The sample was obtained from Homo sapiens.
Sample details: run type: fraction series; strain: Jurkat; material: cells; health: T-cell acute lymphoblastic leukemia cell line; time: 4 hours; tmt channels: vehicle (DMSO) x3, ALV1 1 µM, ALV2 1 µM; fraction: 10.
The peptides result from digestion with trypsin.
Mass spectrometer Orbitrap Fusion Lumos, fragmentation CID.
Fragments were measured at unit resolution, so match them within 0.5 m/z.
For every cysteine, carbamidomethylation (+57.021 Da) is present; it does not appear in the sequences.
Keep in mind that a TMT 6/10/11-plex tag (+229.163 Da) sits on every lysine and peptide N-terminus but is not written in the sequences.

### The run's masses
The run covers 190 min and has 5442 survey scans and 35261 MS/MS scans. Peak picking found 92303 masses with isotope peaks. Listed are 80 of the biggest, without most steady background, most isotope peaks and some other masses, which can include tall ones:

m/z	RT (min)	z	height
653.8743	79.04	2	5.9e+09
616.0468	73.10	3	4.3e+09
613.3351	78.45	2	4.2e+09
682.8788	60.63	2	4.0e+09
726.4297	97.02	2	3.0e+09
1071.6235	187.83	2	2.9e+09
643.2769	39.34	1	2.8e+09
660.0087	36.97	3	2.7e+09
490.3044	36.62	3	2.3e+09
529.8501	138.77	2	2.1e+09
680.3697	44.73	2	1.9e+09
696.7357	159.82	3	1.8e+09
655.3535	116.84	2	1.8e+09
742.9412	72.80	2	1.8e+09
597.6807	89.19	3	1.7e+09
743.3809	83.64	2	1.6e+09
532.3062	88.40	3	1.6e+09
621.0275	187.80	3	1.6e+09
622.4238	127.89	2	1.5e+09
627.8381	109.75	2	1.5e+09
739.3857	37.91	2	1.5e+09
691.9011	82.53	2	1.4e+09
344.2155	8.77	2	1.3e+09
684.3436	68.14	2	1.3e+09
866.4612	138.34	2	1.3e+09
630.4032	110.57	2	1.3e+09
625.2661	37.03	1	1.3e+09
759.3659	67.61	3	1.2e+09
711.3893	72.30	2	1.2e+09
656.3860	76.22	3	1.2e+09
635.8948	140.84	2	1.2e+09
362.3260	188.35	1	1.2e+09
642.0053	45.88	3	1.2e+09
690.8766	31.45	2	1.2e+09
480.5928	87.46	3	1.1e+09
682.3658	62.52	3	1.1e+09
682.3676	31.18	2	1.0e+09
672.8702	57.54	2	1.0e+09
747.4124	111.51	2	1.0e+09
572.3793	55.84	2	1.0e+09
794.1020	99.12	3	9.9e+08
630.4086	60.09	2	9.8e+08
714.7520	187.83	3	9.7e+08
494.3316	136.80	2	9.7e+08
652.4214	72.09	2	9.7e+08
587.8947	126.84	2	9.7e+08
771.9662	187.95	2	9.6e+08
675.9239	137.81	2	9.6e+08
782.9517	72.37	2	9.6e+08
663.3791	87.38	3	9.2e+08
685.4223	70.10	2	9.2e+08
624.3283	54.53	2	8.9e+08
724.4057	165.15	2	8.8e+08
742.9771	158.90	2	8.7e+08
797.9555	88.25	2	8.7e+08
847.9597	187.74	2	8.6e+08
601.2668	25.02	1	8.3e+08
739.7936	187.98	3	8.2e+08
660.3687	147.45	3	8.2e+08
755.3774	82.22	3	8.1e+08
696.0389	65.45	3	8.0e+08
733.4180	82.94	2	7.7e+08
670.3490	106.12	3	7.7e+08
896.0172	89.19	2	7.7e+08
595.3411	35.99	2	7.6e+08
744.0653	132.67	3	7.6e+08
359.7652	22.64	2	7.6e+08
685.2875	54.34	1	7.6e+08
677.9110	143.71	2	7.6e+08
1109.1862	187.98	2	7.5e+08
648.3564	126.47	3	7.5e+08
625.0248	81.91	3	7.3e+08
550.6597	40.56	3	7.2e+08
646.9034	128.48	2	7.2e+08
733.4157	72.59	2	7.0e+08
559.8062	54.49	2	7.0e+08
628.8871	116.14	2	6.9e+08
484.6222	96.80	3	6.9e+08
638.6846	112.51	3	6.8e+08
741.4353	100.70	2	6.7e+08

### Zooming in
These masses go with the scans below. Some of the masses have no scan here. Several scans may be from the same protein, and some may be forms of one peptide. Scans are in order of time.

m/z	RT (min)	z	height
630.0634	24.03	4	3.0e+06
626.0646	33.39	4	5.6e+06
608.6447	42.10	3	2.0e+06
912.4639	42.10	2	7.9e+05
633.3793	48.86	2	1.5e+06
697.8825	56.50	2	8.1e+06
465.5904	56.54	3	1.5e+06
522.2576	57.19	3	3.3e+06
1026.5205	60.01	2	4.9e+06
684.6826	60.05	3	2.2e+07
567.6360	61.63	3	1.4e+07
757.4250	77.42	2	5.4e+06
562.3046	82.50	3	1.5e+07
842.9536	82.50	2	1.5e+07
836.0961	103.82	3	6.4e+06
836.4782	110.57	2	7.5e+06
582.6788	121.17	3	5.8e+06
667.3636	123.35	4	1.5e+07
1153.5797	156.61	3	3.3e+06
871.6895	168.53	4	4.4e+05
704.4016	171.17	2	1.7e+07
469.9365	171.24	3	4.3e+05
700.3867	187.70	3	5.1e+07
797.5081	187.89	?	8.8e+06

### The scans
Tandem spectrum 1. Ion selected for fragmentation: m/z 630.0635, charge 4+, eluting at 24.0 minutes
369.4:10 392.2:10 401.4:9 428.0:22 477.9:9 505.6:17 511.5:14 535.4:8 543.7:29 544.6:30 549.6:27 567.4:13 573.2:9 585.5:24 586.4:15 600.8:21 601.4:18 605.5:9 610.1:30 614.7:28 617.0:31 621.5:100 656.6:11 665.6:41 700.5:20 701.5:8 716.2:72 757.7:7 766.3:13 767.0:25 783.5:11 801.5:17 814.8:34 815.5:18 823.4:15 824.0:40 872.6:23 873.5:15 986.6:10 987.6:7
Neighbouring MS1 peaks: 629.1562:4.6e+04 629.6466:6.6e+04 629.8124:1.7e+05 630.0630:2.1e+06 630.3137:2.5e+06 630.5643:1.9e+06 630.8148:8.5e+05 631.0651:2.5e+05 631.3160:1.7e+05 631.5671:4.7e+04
Possible identities:
- EIIDTANTTEM(ox)NSDHHSK	firm, 99%
Protein: Claspin (CLSPN, Q9HAW4)
Fragment ions: 369.4: y4^2; 477.9: y10^3; 549.6: y12^3; 567.4: b3-H2O; 585.5: b3; 600.8: y8^2 or y14-H2O^3; 665.6: y9^2; 700.5: b4; 701.5: b4 13C; 716.2: y10^2; 766.3: y11^2; 783.5: b5-H2O; 801.5: b5; 823.4: y12^2; 872.6: b6; 873.5: b6 13C; 986.6: b7; 987.6: b7 13C

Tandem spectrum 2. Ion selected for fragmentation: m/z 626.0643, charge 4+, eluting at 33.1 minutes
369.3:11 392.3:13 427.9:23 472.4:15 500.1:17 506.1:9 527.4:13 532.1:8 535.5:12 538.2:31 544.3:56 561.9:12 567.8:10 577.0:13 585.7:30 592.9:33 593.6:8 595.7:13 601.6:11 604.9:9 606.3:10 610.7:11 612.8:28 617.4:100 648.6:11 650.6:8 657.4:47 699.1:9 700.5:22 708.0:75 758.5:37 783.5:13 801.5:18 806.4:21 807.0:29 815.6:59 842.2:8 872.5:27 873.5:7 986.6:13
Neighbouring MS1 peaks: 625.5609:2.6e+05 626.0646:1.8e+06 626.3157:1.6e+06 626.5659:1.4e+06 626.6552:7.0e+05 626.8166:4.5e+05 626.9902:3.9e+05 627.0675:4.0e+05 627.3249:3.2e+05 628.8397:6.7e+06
Compared with scan 1, this peptide measures about 16.00 Da lighter. The peaks in common include that scan's b4, b5, b6, b7 and y4^2. Shifted by that mass, divided by the ion's charge: scan 1's y9^2 to 657.4, y10^2 to 708.0, y11^2 to 758.5, y12^2 to 815.6, y12^3 to 544.3.
Possible identities:
- EIIDTANTTEMNSDHHSK	firm, 99%
Protein: Claspin (CLSPN, Q9HAW4)
Fragment ions: 369.3: y4^2; 472.4: b2; 506.1: y11^3; 527.4: y7^2; 544.3: y12^3; 567.8: y13^3; 592.9: y8^2; 601.6: y14^3; 650.6: b10-H2O^2; 657.4: y9^2; 700.5: b4; 708.0: y10^2; 758.5: y11^2; 783.5: b5-H2O; 801.5: b5; 815.6: y12^2; 842.2: y13-H2O^2; 872.5: b6; 873.5: b6 13C; 986.6: b7

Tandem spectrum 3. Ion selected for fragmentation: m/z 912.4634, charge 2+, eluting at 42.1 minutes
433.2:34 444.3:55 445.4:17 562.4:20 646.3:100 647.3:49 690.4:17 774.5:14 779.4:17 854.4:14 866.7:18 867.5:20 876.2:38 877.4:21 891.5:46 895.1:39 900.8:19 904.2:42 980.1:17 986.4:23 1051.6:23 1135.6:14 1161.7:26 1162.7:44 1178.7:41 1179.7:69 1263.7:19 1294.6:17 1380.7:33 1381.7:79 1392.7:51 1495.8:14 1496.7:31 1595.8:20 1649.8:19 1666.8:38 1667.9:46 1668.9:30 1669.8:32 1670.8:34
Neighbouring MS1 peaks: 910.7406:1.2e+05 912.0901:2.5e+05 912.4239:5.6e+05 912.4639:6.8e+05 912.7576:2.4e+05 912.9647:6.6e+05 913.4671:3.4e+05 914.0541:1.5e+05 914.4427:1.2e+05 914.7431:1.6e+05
Possible identities:
- VDSDQSSWQEGK	firm, 99%
Protein: DNA nucleotidylexotransferase (DNTT, P04053)
Fragment ions: 433.2: y2; 444.3: b2; 445.4: b2 13C; 562.4: y3; 646.3: b4; 647.3: b4 13C; 690.4: y4; 774.5: b5; 1161.7: y8-NH3; 1178.7: y8; 1380.7: y10; 1495.8: y11

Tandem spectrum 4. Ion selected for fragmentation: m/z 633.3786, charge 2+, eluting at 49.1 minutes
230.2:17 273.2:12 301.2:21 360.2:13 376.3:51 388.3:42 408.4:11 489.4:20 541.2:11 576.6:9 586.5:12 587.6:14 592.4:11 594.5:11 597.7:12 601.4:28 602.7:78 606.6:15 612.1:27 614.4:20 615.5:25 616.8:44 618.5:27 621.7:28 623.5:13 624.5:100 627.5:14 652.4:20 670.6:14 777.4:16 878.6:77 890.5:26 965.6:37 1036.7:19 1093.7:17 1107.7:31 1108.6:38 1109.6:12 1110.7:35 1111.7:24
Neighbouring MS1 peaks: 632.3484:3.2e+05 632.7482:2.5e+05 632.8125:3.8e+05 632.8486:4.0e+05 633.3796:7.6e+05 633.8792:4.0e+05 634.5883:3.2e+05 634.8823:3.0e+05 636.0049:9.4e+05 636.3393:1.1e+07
Possible identities:
- ASPEYLK	firm, 98%
Protein: Tetratricopeptide repeat protein 13 (TTC13, Q8NBP0)
Fragment ions: 273.2: a1; 301.2: b1; 360.2: a2; 376.3: y1; 388.3: b2; 489.4: y2; 614.4: b4; 624.5: precursor-H2O^2; 652.4: y3; 777.4: b5; 878.6: y5; 890.5: b6; 965.6: y6

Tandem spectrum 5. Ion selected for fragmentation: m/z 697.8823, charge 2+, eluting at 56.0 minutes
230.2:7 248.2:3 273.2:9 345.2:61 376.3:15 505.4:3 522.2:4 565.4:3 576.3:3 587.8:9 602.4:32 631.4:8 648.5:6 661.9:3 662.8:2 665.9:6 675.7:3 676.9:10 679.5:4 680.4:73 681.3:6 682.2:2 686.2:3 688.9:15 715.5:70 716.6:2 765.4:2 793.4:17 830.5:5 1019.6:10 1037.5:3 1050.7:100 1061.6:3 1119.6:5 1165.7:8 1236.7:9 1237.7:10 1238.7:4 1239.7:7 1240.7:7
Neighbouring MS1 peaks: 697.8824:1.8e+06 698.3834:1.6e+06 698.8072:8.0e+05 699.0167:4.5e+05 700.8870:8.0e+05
Possible identities:
- N(deam)GYDLPEK	firm, 99%
Protein: RalBP1-associated Eps domain-containing protein 1 (REPS1, Q96D71)
Fragment ions: 345.2: b1; 376.3: y1; 505.4: y2; 565.4: b3; 602.4: y3; 680.4: b4; 681.3: b4 13C; 688.9: precursor-H2O^2; 715.5: y4; 716.6: y4 13C; 765.4: a5; 793.4: b5; 830.5: y5; 1019.6: b7; 1050.7: y7

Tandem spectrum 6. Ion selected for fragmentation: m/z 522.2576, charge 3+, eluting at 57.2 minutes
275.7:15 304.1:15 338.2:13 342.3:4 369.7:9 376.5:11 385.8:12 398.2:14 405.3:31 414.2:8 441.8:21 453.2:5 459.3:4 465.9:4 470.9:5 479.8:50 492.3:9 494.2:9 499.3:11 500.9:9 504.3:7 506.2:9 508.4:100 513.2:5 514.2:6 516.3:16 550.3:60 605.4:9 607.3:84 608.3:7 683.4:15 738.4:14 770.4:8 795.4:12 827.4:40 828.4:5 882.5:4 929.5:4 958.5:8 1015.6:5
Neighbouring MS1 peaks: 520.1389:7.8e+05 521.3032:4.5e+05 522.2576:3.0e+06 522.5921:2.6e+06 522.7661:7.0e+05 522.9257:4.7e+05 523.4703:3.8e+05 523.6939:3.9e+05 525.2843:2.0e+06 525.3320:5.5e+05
Possible identities: unassigned

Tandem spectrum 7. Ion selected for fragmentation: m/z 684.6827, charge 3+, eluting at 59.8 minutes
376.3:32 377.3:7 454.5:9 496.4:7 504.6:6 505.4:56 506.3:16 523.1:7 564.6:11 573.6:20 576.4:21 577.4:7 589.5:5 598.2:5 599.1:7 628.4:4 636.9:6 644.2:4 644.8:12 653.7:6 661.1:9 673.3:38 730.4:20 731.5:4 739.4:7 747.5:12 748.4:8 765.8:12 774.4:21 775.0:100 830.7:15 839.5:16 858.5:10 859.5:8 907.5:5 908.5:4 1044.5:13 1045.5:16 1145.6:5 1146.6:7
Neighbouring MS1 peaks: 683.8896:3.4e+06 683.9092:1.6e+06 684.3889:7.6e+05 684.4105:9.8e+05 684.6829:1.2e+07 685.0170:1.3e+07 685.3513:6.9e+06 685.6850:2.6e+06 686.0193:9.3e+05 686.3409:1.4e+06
Possible identities:
- IGLDTEGETCGNAEK	firm, 99%
Protein: Uroporphyrinogen-III synthase (Mgu, P10746)
Fragment ions: 376.3: y1; 377.3: y1 13C; 454.5: y6^2; 505.4: y2; 506.3: y2 13C; 573.6: b9^2; 576.4: y3; 577.4: y3 13C; 628.4: b4; 747.5: y5; 774.4: b13^2; 858.5: b6; 907.5: y6; 1044.5: b8; 1145.6: b9

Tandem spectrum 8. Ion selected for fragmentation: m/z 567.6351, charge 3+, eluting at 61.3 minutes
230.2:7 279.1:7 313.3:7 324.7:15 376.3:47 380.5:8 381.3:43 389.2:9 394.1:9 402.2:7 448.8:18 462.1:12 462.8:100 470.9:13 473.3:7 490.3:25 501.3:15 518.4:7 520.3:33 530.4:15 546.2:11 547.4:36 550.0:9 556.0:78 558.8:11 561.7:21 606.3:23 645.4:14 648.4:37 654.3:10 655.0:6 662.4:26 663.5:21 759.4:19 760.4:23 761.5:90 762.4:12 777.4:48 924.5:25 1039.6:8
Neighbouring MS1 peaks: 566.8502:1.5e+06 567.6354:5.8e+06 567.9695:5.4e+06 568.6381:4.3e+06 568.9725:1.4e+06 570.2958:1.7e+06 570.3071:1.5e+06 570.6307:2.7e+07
Possible identities:
- ATVM(ox)LYDDGNK	firm, 99%
Protein: Vasodilator-stimulated phosphoprotein (VASP, P50552)
Fragment ions: 324.7: b4^2; 376.3: y1; 381.3: b5^2; 389.2: y5^2; 402.2: b2; 462.8: b6^2; 470.9: y6^2; 490.3: y2; 501.3: b3; 518.4: y7-H2O^2; 520.3: b7^2; 530.4: y3-NH3; 547.4: y3; 561.7: precursor-H2O^3; 606.3: b9^2; 645.4: y4-NH3; 648.4: b4; 654.3: b10-H2O^2; 662.4: y4; 759.4: y5-H2O; 760.4: y5-NH3; 761.5: b5; 762.4: b5 13C; 777.4: y5; 924.5: b6; 1039.6: b7

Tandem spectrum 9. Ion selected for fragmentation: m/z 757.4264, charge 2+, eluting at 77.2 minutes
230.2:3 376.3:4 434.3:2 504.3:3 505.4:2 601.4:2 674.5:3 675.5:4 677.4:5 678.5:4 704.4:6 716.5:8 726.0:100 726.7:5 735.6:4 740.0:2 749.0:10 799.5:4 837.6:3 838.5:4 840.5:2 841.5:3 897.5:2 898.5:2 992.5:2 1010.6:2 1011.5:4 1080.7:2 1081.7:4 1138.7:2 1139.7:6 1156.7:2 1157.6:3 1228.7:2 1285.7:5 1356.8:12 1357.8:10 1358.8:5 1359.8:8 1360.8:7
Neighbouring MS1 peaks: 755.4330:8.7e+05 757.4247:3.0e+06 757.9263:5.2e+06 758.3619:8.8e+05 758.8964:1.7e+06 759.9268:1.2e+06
Possible identities:
- GFGGQ(deam)YGIQK	fair, 75%
- something unlisted	speculative, 25%
Protein: Hematopoietic lineage cell-specific protein (HCLS1, P14317), if the peptide is right
Fragment ions: 376.3: y1; 434.3: b2; 504.3: y2; 674.5: y4; 677.4: b5; 837.6: y5; 840.5: b6; 897.5: b7; 992.5: b8-H2O; 1010.6: b8; 1080.7: y8; 1138.7: b9

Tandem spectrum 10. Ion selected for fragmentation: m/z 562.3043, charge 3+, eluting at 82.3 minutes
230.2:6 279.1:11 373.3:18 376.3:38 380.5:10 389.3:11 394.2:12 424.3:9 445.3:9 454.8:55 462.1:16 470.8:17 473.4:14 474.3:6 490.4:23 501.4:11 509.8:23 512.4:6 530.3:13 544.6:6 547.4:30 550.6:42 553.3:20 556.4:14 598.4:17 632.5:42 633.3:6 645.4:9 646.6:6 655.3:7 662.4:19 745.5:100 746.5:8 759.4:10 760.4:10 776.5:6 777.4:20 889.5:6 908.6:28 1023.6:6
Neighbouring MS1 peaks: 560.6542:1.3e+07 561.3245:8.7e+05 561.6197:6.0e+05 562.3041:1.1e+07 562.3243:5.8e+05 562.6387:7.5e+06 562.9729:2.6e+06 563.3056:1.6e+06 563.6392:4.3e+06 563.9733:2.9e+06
Compared with scan 8, the neutral mass is about 15.99 Da lighter. The peaks in common include scan 8's b3, y1, y2, y3, y4, y5, y5^2 and y6^2. Moved by the same mass, divided by the ion's charge: that scan's b4 to 632.5, b5 to 745.5, b5^2 to 373.3, b6 to 908.6, b6^2 to 454.8.
Possible identities:
- ATVMLYDDGNK	firm, 99%
Protein: Vasodilator-stimulated phosphoprotein (VASP, P50552)
Fragment ions: 373.3: b5^2; 376.3: y1; 389.3: y5^2; 454.8: b6^2; 470.8: y6^2; 473.4: a3 or y2-NH3; 490.4: y2; 501.4: b3; 512.4: b7^2; 530.3: y3-NH3; 547.4: y3; 556.4: precursor-H2O^3; 598.4: b9^2; 632.5: b4; 633.3: b4 13C; 645.4: y4-NH3; 655.3: b10^2; 662.4: y4; 745.5: b5; 746.5: b5 13C; 759.4: y5-H2O; 760.4: y5-NH3; 777.4: y5; 908.6: b6; 1023.6: b7

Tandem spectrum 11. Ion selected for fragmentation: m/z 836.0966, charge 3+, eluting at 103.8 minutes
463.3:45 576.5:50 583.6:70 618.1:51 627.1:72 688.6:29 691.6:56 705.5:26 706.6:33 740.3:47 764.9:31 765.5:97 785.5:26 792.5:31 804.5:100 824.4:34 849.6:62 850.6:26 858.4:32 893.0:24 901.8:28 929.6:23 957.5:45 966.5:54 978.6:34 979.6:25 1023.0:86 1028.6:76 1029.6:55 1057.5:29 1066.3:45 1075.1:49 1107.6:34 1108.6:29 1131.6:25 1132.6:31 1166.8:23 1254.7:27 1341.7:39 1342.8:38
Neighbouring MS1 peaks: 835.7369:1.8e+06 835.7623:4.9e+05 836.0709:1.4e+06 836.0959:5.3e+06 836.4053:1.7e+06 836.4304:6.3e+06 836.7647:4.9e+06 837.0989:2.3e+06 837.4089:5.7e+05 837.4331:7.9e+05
Possible identities:
- EPSLESGVHSFEEGSELSK	firm, 99%
Protein: Claspin (CLSPN, Q9HAW4)
Fragment ions: 463.3: y2; 576.5: y3; 583.6: b9^2; 618.1: y15^3 or b10-H2O^2; 627.1: b10^2; 705.5: y4; 740.3: y11^2; 764.9: b12^2; 785.5: b5; 792.5: y5; 849.6: y6; 850.6: y6 13C; 858.4: b14^2; 901.8: b15^2; 929.6: b7; 978.6: y7; 979.6: y7 13C; 1023.0: b17^2; 1028.6: b8; 1029.6: b8 13C; 1057.5: b18-H2O^2 or b18-NH3^2; 1066.3: b18^2; 1107.6: y8; 1108.6: y8 13C; 1254.7: y9; 1341.7: y10; 1342.8: y10 13C

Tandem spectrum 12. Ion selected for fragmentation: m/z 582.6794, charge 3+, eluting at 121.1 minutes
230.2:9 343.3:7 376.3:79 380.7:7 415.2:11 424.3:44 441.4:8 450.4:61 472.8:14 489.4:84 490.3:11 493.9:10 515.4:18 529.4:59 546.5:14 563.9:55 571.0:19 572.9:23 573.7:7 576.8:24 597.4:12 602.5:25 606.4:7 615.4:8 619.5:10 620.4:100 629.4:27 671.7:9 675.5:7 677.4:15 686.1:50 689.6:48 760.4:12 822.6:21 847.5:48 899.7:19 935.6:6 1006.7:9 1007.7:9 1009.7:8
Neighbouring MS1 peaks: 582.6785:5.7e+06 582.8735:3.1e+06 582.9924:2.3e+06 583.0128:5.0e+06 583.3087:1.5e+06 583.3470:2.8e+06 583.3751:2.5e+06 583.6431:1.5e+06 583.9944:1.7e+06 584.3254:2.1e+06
Possible identities:
- TEHYSPLSLLK	firm, 99%
Protein: Tetratricopeptide repeat protein 13 (TTC13, Q8NBP0)
Fragment ions: 376.3: y1; 380.7: b4^2; 415.2: b5-H2O^2; 424.3: b5^2; 441.4: y6-H2O^2; 450.4: y6^2; 472.8: b6^2 or y10^3; 489.4: y2; 490.3: y2 13C; 493.9: y7^2; 529.4: b7^2; 563.9: b8-H2O^2; 572.9: b8^2; 576.8: precursor-H2O^3; 597.4: b3; 602.5: y3; 620.4: b9-H2O^2; 629.4: b9^2; 686.1: b10^2; 689.6: y4; 760.4: b4; 847.5: b5; 899.7: y6

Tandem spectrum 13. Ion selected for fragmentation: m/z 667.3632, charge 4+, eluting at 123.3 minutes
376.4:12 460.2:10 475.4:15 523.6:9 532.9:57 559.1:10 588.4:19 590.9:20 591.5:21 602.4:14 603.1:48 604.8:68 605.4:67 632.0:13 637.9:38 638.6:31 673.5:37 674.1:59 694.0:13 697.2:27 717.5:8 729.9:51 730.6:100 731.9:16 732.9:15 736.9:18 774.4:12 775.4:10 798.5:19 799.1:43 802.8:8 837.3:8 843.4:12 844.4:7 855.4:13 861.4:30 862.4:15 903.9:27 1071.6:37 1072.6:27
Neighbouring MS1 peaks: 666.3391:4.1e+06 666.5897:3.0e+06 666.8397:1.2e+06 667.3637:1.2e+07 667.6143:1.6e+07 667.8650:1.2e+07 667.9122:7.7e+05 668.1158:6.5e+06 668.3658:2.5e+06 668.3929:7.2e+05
Possible identities:
- DDAGWSPLHIAASAGRDEIVK	firm, 99%
Protein: 26S proteasome non-ATPase regulatory subunit 10 (PSMD10, O75832)
Fragment ions: 376.4: y1; 460.2: b2; 475.4: y2; 523.6: y7^2; 532.9: y13^3; 559.1: y8^2; 588.4: y3 or b4; 602.4: y9^2; 603.1: y15^3; 604.8: b9^2; 632.0: y16^3; 637.9: y10^2; 673.5: y11^2; 694.0: y17^3 or b18^3; 697.2: b11^2; 717.5: y4; 729.9: y12^2; 774.4: b5; 798.5: y13^2; 802.8: b14-H2O^2; 843.4: b6-H2O; 844.4: b6-H2O 13C; 855.4: y14^2; 861.4: b6; 862.4: b6 13C; 903.9: y15^2; 1071.6: b8; 1072.6: b8 13C

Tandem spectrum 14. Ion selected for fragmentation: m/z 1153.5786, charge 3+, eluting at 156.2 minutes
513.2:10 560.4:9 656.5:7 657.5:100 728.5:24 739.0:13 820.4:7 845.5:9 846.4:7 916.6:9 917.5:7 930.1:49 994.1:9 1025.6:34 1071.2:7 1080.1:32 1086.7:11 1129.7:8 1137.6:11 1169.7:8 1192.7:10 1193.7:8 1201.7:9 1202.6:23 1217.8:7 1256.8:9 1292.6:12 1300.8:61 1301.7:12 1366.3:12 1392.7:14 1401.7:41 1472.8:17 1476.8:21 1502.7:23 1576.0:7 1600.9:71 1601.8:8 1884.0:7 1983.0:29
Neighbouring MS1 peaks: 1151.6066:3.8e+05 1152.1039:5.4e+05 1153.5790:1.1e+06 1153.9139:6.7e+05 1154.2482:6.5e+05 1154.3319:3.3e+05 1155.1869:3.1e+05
Possible identities:
- LIDLEDSADVGDQPGEVGYSGSPAEAPPSK	good, 90%
Protein: RalBP1-associated Eps domain-containing protein 1 (REPS1, Q96D71)
Fragment ions: 513.2: y8^2; 560.4: y3; 656.5: a4; 657.5: y4; 728.5: y5; 739.0: y13^2; 930.1: y17^2; 994.1: y18^2; 1025.6: y8; 1071.2: y20-H2O^2; 1080.1: y20^2; 1086.7: b8; 1129.7: y21^2; 1169.7: y10; 1201.7: b9; 1217.8: b22^2; 1256.8: y11; 1292.6: b24-H2O^2; 1300.8: b10; 1366.3: b25^2; 1392.7: b26-H2O^2; 1401.7: b26^2; 1472.8: b12; 1476.8: y13; 1502.7: y28^2; 1576.0: y14; 1600.9: b13; 1601.8: b13 13C; 1884.0: b16; 1983.0: b17

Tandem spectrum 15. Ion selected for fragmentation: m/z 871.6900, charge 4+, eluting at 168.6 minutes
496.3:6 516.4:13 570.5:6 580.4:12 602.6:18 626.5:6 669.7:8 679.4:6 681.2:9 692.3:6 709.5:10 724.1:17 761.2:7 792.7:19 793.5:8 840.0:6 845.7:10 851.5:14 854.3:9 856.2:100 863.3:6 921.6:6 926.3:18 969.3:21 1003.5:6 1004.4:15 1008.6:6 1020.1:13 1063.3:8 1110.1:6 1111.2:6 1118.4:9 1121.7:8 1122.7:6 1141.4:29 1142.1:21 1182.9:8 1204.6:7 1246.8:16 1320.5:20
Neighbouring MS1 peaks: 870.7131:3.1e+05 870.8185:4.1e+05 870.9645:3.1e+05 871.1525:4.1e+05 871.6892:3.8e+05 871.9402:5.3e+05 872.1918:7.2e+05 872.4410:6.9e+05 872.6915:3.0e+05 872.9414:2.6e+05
Possible identities:
- TYQGLESLEEVCVYHSGVPIFHEGM(ox)K	good, 90%
Protein: Cysteine and histidine-rich domain-containing protein 1 (CHORDC1, Q9UHD1)
Fragment ions: 580.4: y3; 602.6: y8^2; 669.7: y15^3; 679.4: b4; 692.3: y4-NH3; 709.5: y4; 724.1: y11^2; 792.7: b5 or y12^2; 921.6: b6; 1003.5: y15^2; 1008.6: b7; 1063.3: b16^2; 1121.7: b8; 1122.7: b8 13C; 1141.4: b18^2

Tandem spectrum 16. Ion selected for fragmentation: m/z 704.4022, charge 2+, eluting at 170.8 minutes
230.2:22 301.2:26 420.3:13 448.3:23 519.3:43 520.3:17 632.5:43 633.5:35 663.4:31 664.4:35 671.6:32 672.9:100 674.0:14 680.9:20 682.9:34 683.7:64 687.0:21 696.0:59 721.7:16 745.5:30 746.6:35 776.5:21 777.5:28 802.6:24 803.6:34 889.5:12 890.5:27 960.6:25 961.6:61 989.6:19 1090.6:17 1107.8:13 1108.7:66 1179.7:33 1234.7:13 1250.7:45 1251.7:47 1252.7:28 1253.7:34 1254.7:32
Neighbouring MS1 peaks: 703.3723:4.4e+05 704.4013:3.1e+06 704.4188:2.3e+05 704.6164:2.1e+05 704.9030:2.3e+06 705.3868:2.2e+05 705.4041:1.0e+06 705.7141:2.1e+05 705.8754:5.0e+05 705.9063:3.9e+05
Possible identities:
- AFALLGWTGSR	firm, 99%
Protein: DNA nucleotidylexotransferase (DNTT, P04053)
Fragment ions: 301.2: b1; 420.3: a2 or y4; 448.3: b2; 519.3: b3; 520.3: b3 13C; 632.5: b4; 663.4: y6; 745.5: b5; 776.5: y7; 802.6: b6; 889.5: y8; 960.6: y9; 1090.6: y10-NH3; 1107.8: y10

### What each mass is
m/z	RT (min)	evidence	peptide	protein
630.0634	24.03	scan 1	EIIDTANTTEM(ox)NSDHHSK	CLSPN
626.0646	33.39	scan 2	EIIDTANTTEMNSDHHSK	CLSPN
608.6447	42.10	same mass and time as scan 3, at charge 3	VDSDQSSWQEGK	DNTT
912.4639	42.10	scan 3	VDSDQSSWQEGK	DNTT
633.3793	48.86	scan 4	ASPEYLK	TTC13
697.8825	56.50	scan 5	N(deam)GYDLPEK	REPS1
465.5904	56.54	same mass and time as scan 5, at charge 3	N(deam)GYDLPEK	REPS1
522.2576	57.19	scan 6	no label	-
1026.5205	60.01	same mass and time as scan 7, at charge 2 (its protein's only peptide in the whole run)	IGLDTEGETCGNAEK	Mgu (rests on one peptide)
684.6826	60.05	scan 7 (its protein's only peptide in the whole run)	IGLDTEGETCGNAEK	Mgu (rests on one peptide)
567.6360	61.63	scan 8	ATVM(ox)LYDDGNK	VASP
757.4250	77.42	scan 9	GFGGQ(deam)YGIQK (uncertain)	HCLS1, if the peptide is right
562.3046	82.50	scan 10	ATVMLYDDGNK	VASP
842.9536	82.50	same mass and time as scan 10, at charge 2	ATVMLYDDGNK	VASP
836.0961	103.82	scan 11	EPSLESGVHSFEEGSELSK	CLSPN
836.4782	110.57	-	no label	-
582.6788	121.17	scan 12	TEHYSPLSLLK	TTC13
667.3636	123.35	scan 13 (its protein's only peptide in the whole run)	DDAGWSPLHIAASAGRDEIVK	PSMD10 (rests on one peptide)
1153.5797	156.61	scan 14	LIDLEDSADVGDQPGEVGYSGSPAEAPPSK	REPS1
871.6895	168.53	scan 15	TYQGLESLEEVCVYHSGVPIFHEGM(ox)K	CHORDC1
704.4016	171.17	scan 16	AFALLGWTGSR	DNTT
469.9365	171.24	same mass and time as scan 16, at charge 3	AFALLGWTGSR	DNTT
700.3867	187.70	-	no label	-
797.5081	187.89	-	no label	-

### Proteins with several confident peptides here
- Scans 1, 2 and 11: 2 peptides of Claspin (CLSPN, Q9HAW4). These scans cover residues 251-269 and 346-363 of its 1339 residues.
- Scans 3 and 16: 2 peptides of DNA nucleotidylexotransferase (DNTT, P04053). These scans cover residues 414-425 and 443-453 of its 509 residues.
- Scans 4 and 12: 2 peptides of Tetratricopeptide repeat protein 13 (TTC13, Q8NBP0). These scans cover residues 46-56 and 422-428 of its 860 residues.
- Scans 5 and 14: 2 peptides of RalBP1-associated Eps domain-containing protein 1 (REPS1, Q96D71). These scans cover residues 355-362 and 371-400 of its 796 residues.